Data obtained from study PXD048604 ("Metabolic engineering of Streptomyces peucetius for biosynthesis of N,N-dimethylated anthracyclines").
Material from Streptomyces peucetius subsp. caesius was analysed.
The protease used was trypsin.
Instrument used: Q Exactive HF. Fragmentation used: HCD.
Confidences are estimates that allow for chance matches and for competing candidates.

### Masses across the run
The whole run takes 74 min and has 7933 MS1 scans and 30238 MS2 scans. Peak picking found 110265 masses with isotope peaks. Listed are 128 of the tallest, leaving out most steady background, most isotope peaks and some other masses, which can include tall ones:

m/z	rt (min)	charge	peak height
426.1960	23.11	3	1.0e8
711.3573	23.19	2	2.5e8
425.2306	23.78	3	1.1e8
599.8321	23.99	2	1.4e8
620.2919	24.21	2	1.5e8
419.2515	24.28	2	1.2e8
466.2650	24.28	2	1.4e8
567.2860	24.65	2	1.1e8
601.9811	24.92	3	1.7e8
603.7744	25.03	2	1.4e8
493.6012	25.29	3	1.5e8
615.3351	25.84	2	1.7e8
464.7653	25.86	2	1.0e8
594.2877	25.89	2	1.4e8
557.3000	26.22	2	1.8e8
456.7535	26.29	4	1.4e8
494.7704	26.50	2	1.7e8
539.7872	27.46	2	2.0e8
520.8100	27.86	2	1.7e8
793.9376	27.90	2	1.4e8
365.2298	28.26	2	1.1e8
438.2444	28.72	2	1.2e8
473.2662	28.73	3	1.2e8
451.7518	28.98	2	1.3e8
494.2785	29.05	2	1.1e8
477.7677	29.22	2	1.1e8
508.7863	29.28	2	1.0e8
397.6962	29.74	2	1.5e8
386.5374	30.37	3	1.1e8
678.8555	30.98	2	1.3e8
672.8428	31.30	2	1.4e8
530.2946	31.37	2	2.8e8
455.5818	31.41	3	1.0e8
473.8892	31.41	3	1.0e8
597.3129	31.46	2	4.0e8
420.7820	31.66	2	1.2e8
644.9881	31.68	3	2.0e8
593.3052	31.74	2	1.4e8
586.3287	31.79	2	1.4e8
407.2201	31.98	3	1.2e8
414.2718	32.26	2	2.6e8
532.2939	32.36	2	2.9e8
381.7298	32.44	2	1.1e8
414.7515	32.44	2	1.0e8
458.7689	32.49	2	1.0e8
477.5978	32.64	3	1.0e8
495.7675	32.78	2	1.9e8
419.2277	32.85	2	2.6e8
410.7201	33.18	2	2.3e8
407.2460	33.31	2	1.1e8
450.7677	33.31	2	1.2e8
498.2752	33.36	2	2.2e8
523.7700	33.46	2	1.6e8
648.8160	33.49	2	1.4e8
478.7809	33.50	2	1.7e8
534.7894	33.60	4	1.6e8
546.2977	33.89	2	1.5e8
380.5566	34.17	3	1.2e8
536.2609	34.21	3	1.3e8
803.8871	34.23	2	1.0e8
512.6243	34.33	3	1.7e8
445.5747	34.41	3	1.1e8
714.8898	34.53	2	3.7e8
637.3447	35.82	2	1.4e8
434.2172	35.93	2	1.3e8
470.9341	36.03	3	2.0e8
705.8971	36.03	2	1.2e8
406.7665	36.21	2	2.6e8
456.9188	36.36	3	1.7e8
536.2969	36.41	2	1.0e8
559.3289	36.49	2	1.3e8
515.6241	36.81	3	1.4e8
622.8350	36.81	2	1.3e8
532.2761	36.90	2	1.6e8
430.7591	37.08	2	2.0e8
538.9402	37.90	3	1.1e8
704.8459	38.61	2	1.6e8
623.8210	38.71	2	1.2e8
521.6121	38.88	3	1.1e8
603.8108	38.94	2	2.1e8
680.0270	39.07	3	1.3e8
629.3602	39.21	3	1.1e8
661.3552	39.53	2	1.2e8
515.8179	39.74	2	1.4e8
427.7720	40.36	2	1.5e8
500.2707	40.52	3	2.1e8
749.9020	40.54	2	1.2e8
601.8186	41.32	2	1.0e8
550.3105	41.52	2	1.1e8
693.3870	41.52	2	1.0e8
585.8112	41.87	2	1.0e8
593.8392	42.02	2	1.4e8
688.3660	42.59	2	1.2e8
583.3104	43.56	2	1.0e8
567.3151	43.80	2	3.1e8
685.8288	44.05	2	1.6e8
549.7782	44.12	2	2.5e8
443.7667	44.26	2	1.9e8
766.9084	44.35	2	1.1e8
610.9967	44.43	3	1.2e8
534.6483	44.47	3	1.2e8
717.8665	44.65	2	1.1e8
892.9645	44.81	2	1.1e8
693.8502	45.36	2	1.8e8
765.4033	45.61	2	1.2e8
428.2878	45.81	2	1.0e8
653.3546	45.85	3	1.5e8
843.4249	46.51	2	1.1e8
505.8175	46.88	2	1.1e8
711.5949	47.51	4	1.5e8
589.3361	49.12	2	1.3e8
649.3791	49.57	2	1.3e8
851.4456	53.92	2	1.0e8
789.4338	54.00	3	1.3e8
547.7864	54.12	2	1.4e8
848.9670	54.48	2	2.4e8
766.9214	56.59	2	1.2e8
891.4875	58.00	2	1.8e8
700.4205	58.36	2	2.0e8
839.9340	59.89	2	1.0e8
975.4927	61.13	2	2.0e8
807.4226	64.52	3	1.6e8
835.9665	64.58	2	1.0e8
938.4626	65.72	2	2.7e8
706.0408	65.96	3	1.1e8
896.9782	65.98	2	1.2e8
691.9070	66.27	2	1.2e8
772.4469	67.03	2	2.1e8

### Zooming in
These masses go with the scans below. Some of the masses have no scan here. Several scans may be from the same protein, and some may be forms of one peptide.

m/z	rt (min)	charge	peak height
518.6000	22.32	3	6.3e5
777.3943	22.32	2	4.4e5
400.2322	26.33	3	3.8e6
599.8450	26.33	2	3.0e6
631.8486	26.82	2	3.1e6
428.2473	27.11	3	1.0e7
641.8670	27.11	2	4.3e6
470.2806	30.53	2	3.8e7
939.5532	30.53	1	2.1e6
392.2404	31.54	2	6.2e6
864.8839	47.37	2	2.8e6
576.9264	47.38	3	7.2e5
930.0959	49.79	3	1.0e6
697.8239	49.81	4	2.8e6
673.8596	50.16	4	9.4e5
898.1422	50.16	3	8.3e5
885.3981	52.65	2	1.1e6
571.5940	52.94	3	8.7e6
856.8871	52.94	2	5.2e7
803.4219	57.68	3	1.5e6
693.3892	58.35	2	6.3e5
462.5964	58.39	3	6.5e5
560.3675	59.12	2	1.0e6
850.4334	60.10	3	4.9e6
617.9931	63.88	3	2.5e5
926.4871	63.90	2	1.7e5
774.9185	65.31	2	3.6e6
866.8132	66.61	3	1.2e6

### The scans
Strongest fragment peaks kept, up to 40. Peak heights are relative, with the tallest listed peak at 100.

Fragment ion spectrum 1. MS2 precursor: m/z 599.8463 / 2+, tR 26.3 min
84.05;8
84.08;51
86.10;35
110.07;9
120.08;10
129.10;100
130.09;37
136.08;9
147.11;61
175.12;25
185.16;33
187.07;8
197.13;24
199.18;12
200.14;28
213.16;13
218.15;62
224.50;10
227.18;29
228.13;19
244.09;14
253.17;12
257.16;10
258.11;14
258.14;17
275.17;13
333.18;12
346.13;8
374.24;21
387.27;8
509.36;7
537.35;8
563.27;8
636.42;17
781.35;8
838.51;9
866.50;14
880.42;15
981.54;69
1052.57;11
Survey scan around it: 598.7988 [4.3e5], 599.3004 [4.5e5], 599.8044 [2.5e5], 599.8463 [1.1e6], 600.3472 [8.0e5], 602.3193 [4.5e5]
Peaks accounted for:
- 147.11: y1
- 218.15: y2
- 333.18: y3
- 563.27: y5
- 537.35: b5
- 636.42: b6
- 866.50: b8
- 981.54: b9
- 1052.57: b10
- 129.10: y1-H2O
- 130.09: y1-NH3
- 200.14: y2-H2O
- 253.17: b2-NH3
- 509.36: a5
- 838.51: a8
- 346.13: int(TED)
- 84.05: imm(E-H2O)
- 84.08: imm(K-NH3)
- 86.10: imm(L/I)
Proposed sequence: LRGPIVTEDAK
Assignment confidence: 0.99

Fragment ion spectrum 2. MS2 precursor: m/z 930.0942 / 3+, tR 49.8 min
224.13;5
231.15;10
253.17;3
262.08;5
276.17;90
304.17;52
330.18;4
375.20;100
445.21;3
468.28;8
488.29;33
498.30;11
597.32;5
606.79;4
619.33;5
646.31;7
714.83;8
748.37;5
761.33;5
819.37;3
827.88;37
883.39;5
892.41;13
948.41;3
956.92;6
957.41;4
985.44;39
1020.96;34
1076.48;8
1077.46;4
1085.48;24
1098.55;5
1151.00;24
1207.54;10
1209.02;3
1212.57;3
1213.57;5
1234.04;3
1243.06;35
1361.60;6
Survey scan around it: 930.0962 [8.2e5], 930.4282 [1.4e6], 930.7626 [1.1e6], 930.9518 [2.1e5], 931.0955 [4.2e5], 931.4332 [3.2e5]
Peaks accounted for:
- 468.28: y3
- 597.32: y4
- 606.79: y11++
- 714.83: y13++
- 827.88: y15++
- 892.41: y16++
- 956.92: y17++
- 985.44: y18++
- 1020.96: y19++
- 1085.48: y20++
- 1151.00: y21++
- 1207.54: y22++
- 1243.06: y23++
- 304.17: b2
- 375.20: b3
- 488.29: b4
- 619.33: b5
- 748.37: b6
- 819.37: y15-NH3++
- 948.41: y17-NH3++
- 1076.48: y20-H2O++
- 276.17: a2
- 445.21: int(ALME)
Proposed sequence: [+57.0215]-FVALMEAGEEPESEAAMAAAEEHRR
Assignment confidence: 0.75

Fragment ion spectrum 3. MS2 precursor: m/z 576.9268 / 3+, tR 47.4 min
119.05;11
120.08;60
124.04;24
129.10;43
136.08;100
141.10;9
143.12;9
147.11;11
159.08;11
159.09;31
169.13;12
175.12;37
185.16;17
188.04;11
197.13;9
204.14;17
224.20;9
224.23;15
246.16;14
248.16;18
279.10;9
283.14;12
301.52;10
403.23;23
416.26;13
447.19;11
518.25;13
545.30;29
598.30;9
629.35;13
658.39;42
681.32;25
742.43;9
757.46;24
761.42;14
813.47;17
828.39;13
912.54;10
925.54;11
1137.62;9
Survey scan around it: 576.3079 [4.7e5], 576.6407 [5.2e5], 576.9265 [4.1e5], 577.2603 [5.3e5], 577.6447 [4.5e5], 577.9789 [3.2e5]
Peaks accounted for:
- 147.11: y1
- 204.14: y2
- 403.23: y4
- 518.25: y5
- 681.32: y6
- 828.39: y7
- 447.19: b4
- 129.10: y1-H2O
- 197.13: b2-CH4SO
- 120.08: imm(F)
- 136.08: imm(Y)
Proposed sequence: LM[+15.9949]DAYQYFYDAQGK
Assignment confidence: 0.99

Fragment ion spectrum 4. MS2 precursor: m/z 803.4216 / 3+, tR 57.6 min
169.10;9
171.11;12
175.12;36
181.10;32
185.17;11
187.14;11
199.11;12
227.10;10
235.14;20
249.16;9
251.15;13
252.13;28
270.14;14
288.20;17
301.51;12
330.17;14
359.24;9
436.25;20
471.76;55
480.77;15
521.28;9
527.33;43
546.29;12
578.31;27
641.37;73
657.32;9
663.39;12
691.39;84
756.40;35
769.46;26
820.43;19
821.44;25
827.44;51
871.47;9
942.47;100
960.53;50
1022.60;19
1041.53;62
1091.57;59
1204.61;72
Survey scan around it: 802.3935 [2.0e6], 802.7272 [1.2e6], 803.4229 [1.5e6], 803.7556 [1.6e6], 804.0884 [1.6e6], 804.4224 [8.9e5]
Peaks accounted for:
- 175.12: y1
- 288.20: y2
- 359.24: y3
- 527.33: y5
- 641.37: y6
- 756.40: y7
- 827.44: y8
- 942.47: y9
- 1041.53: y10
- 251.15: b2
- 521.28: b5
- 578.31: b6
- 691.39: b7
- 960.53: b10
- 480.77: b10++
- 1091.57: b11
- 546.29: b11++
- 871.47: b9-H2O
- 436.25: b9-H2O++
- 471.76: b10-H2O++
- 663.39: a7
- 169.10: int(PA)
- 171.11: int(GL)
- 181.10: int(PT-H2O)
- 199.11: int(PT)
- 252.13: int(PTA-H2O)
- 270.14: int(PTA)
Proposed sequence: HLAAQGLPTAMLYVDADNPAALR
Assignment confidence: 0.99

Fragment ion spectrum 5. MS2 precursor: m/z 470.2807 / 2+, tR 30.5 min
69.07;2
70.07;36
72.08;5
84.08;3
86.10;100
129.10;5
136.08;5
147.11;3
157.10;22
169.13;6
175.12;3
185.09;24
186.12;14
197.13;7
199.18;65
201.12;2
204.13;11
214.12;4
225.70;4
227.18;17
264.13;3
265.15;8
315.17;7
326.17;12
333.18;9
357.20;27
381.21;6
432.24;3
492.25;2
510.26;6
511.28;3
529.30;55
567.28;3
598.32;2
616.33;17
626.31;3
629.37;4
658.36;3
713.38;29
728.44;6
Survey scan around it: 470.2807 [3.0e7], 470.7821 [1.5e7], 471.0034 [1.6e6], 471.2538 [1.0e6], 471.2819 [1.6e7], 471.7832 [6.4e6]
Peaks accounted for:
- 147.11: y1
- 204.13: y2
- 333.18: y3
- 432.24: y4
- 529.30: y5
- 265.15: y5++
- 616.33: y6
- 713.38: y7
- 357.20: y7++
- 227.18: b2
- 129.10: y1-H2O
- 186.12: y2-H2O
- 315.17: y3-H2O
- 598.32: y6-H2O
- 199.18: a2
- 157.10: int(PS-CO)
- 169.13: int(PV-CO)
- 185.09: int(PS)
- 197.13: int(PV)
- 326.17: int(PVE)
- 381.21: int(PSPV)
- 510.26: int(PSPVE)
- 567.28: int(PSPVEG)
- 70.07: imm(P)
- 72.08: imm(V)
- 84.08: imm(K-NH3)
- 86.10: imm(L/I)
Proposed sequence: ILPSPVEGK
Assignment confidence: 0.99

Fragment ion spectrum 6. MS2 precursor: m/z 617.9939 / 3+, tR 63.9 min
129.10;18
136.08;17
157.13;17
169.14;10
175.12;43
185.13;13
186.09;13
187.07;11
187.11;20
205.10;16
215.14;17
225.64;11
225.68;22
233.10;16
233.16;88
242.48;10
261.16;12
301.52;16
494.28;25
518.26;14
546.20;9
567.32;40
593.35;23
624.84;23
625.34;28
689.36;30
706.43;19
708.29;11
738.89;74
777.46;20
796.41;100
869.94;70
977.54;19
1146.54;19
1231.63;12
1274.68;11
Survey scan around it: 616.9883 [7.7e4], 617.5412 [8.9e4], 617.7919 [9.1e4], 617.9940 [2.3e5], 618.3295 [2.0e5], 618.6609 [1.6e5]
Peaks accounted for:
- 175.12: y1
- 494.28: y4
- 593.35: y5
- 706.43: y6
- 777.46: y7
- 977.54: y9
- 567.32: y10++
- 624.84: y11++
- 689.36: y12++
- 738.89: y13++
- 796.41: y14++
- 869.94: y15++
- 261.16: b2
- 1146.54: b10
- 233.16: a2
- 157.13: int(AL-CO)
- 185.13: int(AL)
- 625.34: y11++ 13C
Proposed sequence: IFDVEDRAEALVATFR
Assignment confidence: 0.99

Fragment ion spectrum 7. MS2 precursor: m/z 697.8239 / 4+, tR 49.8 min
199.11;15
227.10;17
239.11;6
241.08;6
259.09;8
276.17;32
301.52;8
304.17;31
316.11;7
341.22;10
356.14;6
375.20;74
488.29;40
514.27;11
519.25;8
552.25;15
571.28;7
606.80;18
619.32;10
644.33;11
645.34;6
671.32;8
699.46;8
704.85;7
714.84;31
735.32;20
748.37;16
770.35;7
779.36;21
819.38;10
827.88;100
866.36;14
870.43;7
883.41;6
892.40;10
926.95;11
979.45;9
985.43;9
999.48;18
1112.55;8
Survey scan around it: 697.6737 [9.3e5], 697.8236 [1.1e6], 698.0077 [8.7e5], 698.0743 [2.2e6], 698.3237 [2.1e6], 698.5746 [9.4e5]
Peaks accounted for:
- 571.28: y10++
- 606.80: y11++
- 671.32: y12++
- 714.84: y13++
- 779.36: y14++
- 827.88: y15++
- 552.25: y15+++
- 892.40: y16++
- 985.43: y18++
- 304.17: b2
- 375.20: b3
- 488.29: b4
- 619.32: b5
- 748.37: b6
- 770.35: y14-H2O++
- 819.38: y15-NH3++
- 883.41: y16-H2O++
- 276.17: a2
- 199.11: int(EP-CO)
- 227.10: int(EP)
- 241.08: int(EE-H2O)
- 259.09: int(EE)
- 316.11: int(GEE)
- 356.14: int(EEP)
Proposed sequence: [+57.0215]-FVALMEAGEEPESEAAMAAAEEHRR
Assignment confidence: 0.75

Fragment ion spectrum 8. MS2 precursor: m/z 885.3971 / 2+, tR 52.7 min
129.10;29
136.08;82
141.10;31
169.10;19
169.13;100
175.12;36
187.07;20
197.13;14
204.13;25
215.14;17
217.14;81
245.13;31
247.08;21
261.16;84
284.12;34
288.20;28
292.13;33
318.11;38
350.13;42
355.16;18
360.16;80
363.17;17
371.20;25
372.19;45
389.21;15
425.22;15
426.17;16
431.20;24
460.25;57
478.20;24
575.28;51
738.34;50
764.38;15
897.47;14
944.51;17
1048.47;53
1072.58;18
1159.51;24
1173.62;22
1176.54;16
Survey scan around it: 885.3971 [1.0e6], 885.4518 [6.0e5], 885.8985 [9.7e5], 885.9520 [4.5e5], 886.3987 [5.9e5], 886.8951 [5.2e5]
Peaks accounted for: nothing assigned
Proposed sequence: no reliable match

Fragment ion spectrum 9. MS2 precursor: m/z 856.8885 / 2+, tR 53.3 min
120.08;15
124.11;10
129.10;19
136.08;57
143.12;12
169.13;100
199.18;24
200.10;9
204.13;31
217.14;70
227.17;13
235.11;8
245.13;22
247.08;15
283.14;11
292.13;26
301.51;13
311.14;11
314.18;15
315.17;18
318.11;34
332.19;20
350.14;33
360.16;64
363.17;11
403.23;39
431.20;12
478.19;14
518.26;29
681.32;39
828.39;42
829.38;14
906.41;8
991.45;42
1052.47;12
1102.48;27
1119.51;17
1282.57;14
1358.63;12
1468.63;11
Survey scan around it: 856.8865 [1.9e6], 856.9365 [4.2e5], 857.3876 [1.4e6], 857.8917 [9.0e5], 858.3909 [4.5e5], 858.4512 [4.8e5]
Relative to scan 3, this peptide measures about 16.00 Da lighter. Recurring here: scan 3's y2, y4, y5, y6 and y7. Moved by the same mass: scan 3's b4 to 431.20.
Peaks accounted for:
- 204.13: y2
- 332.19: y3
- 403.23: y4
- 518.26: y5
- 681.32: y6
- 828.39: y7
- 991.45: y8
- 1119.51: y9
- 1282.57: y10
- 1468.63: y12
- 245.13: b2
- 360.16: b3
- 431.20: b4
- 129.10: y1-H2O
- 314.18: y3-H2O
- 315.17: y3-NH3
- 1102.48: y9-NH3
- 217.14: a2
- 200.10: int(AQ)
- 235.11: int(AY)
- 247.08: int(MD)
- 283.14: int(YF-CO)
- 292.13: int(YQ)
- 311.14: int(YF)
- 318.11: int(MDA)
- 350.14: int(DAY)
- 363.17: int(AYQ)
- 478.19: int(DAYQ)
- 120.08: imm(F)
- 136.08: imm(Y)
Proposed sequence: LMDAYQYFYDAQGK
Assignment confidence: 0.99

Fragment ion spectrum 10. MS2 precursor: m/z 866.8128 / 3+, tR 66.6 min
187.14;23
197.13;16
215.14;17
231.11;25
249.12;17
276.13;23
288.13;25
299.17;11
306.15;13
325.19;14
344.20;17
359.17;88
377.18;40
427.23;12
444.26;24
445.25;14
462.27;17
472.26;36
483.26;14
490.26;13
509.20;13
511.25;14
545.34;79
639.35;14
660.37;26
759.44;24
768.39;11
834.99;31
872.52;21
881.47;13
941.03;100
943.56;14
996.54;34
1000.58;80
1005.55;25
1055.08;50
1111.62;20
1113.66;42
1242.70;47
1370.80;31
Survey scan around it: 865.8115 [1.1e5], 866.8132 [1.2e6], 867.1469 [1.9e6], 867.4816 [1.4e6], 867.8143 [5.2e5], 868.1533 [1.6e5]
Peaks accounted for:
- 545.34: y5
- 660.37: y6
- 759.44: y7
- 872.52: y8
- 943.56: y9
- 1000.58: y10
- 1113.66: y11
- 1242.70: y12
- 1370.80: y13
- 834.99: y17++
- 941.03: y19++
- 1005.55: y20++
- 1055.08: y21++
- 1111.62: y22++
- 276.13: b3
- 377.18: b4
- 490.26: b5
- 996.54: y20-H2O++
- 359.17: b4-H2O
- 472.26: b5-H2O
- 462.27: a5
- 187.14: int(TI-CO)
- 197.13: int(TI-H2O)
- 215.14: int(TI)
- 231.11: int(FT-H2O)
- 249.12: int(FT)
- 288.13: int(GFT-H2O)
- 299.17: int(AGGL)
- 306.15: int(GFT)
- 511.25: int(PDAGGL)
Proposed sequence: AGFTIVEPDAGGLKEIGALVDSGLLR
Assignment confidence: 0.99

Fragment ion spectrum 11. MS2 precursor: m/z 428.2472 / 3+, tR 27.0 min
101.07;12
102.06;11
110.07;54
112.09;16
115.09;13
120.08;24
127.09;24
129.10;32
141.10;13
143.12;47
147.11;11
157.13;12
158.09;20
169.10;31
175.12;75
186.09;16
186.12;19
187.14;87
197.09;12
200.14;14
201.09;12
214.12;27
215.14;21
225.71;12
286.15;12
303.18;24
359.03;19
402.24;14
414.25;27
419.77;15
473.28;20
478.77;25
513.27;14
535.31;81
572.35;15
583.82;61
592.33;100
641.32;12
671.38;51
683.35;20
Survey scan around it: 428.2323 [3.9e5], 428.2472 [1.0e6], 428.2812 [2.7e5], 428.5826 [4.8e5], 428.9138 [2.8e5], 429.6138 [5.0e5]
Peaks accounted for:
- 175.12: y1
- 303.18: y3
- 402.24: y4
- 473.28: y5
- 671.38: y7
- 414.25: y8++
- 478.77: y9++
- 535.31: y10++
- 592.33: y11++
- 214.12: b2
- 158.09: y1-NH3
- 286.15: y3-NH3
- 583.82: y11-NH3++
- 197.09: b2-NH3
- 186.12: a2
- 102.06: imm(E)
- 112.09: imm(R-NH3)
Proposed sequence: VNLERPTAVGAR
Assignment confidence: 0.99

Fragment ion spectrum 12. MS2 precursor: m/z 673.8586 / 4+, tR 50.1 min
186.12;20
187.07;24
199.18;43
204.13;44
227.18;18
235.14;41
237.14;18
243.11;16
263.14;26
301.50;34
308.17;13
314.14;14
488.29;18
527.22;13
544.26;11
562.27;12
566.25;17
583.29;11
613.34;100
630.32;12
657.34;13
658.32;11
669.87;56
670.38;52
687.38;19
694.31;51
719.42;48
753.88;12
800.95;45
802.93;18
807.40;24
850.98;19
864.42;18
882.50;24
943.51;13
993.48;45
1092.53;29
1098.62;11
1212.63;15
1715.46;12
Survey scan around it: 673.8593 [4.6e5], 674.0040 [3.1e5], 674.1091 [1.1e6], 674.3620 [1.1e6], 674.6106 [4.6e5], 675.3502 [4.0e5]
Peaks accounted for:
- 204.13: y2
- 488.29: y6
- 687.38: y8
- 613.34: y13++
- 669.87: y14++
- 719.42: y15++
- 800.95: y16++
- 943.51: y19++
- 237.14: b2
- 308.17: b3
- 566.25: b5
- 694.31: b6
- 807.40: b7
- 864.42: b8
- 993.48: b9
- 1092.53: b10
- 186.12: y2-H2O
- 753.88: b14-H2O++
- 187.07: int(GE)
- 235.14: int(VY-CO)
- 243.11: int(QGG)
- 263.14: int(VY)
- 314.14: int(AQGG)
Proposed sequence: VHAEEQLGEVYVLGIRPDAQGGGLGK
Assignment confidence: 0.99

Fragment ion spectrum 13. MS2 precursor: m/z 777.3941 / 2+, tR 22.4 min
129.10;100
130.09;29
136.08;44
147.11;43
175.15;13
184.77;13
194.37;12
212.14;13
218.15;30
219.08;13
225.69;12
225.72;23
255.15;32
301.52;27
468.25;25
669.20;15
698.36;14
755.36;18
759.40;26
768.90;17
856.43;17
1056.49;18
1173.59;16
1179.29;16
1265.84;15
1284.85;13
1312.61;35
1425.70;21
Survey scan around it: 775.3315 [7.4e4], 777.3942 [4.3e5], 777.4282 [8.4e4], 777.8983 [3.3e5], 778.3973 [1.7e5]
Peaks accounted for:
- 147.11: y1
- 218.15: y2
- 468.25: y4
- 755.36: y7
- 1056.49: y10
- 1312.61: y13
- 1425.70: y14
- 1173.59: b12
- 129.10: y1-H2O
- 130.09: y1-NH3
- 136.08: imm(Y)
Proposed sequence: KLGAQAETTGESYAK
Assignment confidence: 0.99

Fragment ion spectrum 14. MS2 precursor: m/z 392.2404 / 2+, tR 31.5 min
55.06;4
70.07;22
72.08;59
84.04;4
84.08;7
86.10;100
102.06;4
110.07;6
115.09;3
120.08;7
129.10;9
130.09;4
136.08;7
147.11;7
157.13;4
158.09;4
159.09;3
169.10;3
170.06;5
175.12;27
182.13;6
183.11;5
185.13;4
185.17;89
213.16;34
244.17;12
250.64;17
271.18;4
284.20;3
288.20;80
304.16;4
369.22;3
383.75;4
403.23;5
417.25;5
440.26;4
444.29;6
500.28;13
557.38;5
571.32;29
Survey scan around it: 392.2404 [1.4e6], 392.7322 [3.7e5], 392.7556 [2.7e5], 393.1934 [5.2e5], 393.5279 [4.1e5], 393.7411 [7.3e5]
Peaks accounted for:
- 175.12: y1
- 288.20: y2
- 403.23: y3
- 500.28: y4
- 250.64: y4++
- 571.32: y5
- 213.16: b2
- 284.20: b3
- 158.09: y1-NH3
- 271.18: y2-NH3
- 185.17: a2
- 157.13: int(IA-CO)
- 169.10: int(AP)
- 185.13: int(IA)
- 70.07: imm(P)
- 72.08: imm(V)
- 86.10: imm(L/I)
Proposed sequence: VIAPDLR
Assignment confidence: 0.98

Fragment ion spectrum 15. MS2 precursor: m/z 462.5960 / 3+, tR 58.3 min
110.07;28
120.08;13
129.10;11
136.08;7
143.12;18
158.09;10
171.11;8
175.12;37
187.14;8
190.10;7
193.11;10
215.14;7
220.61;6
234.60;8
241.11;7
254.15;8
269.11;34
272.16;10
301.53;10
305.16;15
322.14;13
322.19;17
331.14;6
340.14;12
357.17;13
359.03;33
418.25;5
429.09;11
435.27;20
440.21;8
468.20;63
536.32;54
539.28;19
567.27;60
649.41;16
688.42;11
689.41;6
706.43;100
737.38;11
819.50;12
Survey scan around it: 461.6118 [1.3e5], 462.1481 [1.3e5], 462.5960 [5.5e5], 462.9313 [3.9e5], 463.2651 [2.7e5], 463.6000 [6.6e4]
Peaks accounted for:
- 175.12: y1
- 322.19: y2
- 435.27: y3
- 536.32: y4
- 649.41: y5
- 706.43: y6
- 819.50: y7
- 269.11: b2
- 340.14: b3
- 468.20: b4
- 234.60: b4++
- 567.27: b5
- 737.38: b7
- 158.09: y1-NH3
- 305.16: y2-NH3
- 418.25: y3-NH3
- 688.42: y6-H2O
- 322.14: b3-H2O
- 241.11: a2
- 440.21: a4
- 539.28: a5
- 143.12: int(LG-CO)
- 171.11: int(LG)
- 187.14: int(LT-CO)
- 215.14: int(LT)
- 254.15: int(GLT-H2O)
- 272.16: int(GLT)
- 331.14: int(MAQ)
- 110.07: imm(H)
- 120.08: imm(F)
Proposed sequence: HMAQVLGLTLFR
Assignment confidence: 0.99

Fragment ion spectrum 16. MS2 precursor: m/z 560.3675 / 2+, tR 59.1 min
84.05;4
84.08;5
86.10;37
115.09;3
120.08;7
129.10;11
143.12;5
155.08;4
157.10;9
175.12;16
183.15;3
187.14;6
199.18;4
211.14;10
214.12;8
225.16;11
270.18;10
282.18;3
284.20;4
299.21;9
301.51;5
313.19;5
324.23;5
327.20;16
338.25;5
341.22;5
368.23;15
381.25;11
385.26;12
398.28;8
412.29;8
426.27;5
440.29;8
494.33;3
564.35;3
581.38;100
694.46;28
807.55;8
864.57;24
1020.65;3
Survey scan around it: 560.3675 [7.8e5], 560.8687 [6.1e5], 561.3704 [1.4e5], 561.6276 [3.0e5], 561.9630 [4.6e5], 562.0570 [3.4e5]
Peaks accounted for:
- 175.12: y1
- 385.26: y3
- 581.38: y5
- 694.46: y6
- 807.55: y7
- 864.57: y8
- 1020.65: y10
- 157.10: b2
- 313.19: b4
- 426.27: b5
- 368.23: y3-NH3
- 564.35: y5-NH3
- 129.10: a2
- 398.28: a5
- 183.15: int(LP-CO)
- 211.14: int(LP)
- 214.12: int(GVG)
- 270.18: int(VGL)
- 284.20: int(GLL)
- 324.23: int(LLP)
- 327.20: int(GVGL)
- 381.25: int(GLLP)
- 86.10: imm(L/I)
Proposed sequence: VGVGLLPVPLR
Assignment confidence: 0.99

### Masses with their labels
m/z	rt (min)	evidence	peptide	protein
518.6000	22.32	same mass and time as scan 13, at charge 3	KLGAQAETTGESYAK	-
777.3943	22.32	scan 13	KLGAQAETTGESYAK	-
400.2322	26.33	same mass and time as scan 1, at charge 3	LRGPIVTEDAK	Riboflavin synthase (A0ABY6I240)
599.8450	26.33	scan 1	LRGPIVTEDAK	Riboflavin synthase (A0ABY6I240)
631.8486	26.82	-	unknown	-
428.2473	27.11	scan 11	VNLERPTAVGAR	Riboflavin synthase (A0ABY6I240)
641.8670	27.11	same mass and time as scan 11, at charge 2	VNLERPTAVGAR	Riboflavin synthase (A0ABY6I240)
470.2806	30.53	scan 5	ILPSPVEGK	-
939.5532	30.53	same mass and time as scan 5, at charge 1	ILPSPVEGK	-
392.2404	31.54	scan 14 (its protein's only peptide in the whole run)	VIAPDLR	LysR family transcriptional regulator (A0ABY6IBZ9) (rests on one peptide)
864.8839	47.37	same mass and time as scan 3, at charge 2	LM[+15.9949]DAYQYFYDAQGK	-
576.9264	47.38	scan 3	LM[+15.9949]DAYQYFYDAQGK	-
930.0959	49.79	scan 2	[+57.0215]-FVALMEAGEEPESEAAMAAAEEHRR (uncertain)	-
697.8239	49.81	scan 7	[+57.0215]-FVALMEAGEEPESEAAMAAAEEHRR (uncertain)	-
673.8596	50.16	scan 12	VHAEEQLGEVYVLGIRPDAQGGGLGK	mshD
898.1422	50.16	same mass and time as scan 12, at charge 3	VHAEEQLGEVYVLGIRPDAQGGGLGK	mshD
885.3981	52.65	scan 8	unknown	-
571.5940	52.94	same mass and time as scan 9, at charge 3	LMDAYQYFYDAQGK	-
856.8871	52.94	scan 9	LMDAYQYFYDAQGK	-
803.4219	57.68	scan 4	HLAAQGLPTAMLYVDADNPAALR	mshD
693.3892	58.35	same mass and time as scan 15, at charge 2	HMAQVLGLTLFR	mshD
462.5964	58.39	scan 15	HMAQVLGLTLFR	mshD
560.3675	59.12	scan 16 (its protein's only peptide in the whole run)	VGVGLLPVPLR	LLM class flavin-dependent oxidoreductase (A0ABY6IGK8) (rests on one peptide)
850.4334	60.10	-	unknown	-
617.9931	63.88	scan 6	IFDVEDRAEALVATFR	-
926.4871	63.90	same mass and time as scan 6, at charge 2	IFDVEDRAEALVATFR	-
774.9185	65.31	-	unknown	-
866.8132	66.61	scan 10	AGFTIVEPDAGGLKEIGALVDSGLLR	-

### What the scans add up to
- Scans 1 and 11: 2 peptides of Riboflavin synthase (OGH68_05915, A0ABY6I240). These scans cover residues 26-36 and 81-92 of its 202 residues.
- Scans 4, 12 and 15: 3 peptides of Mycothiol acetyltransferase (mshD, A0ABY6I7P0). These scans cover residues 130-141, 231-256 and 265-287 of its 307 residues.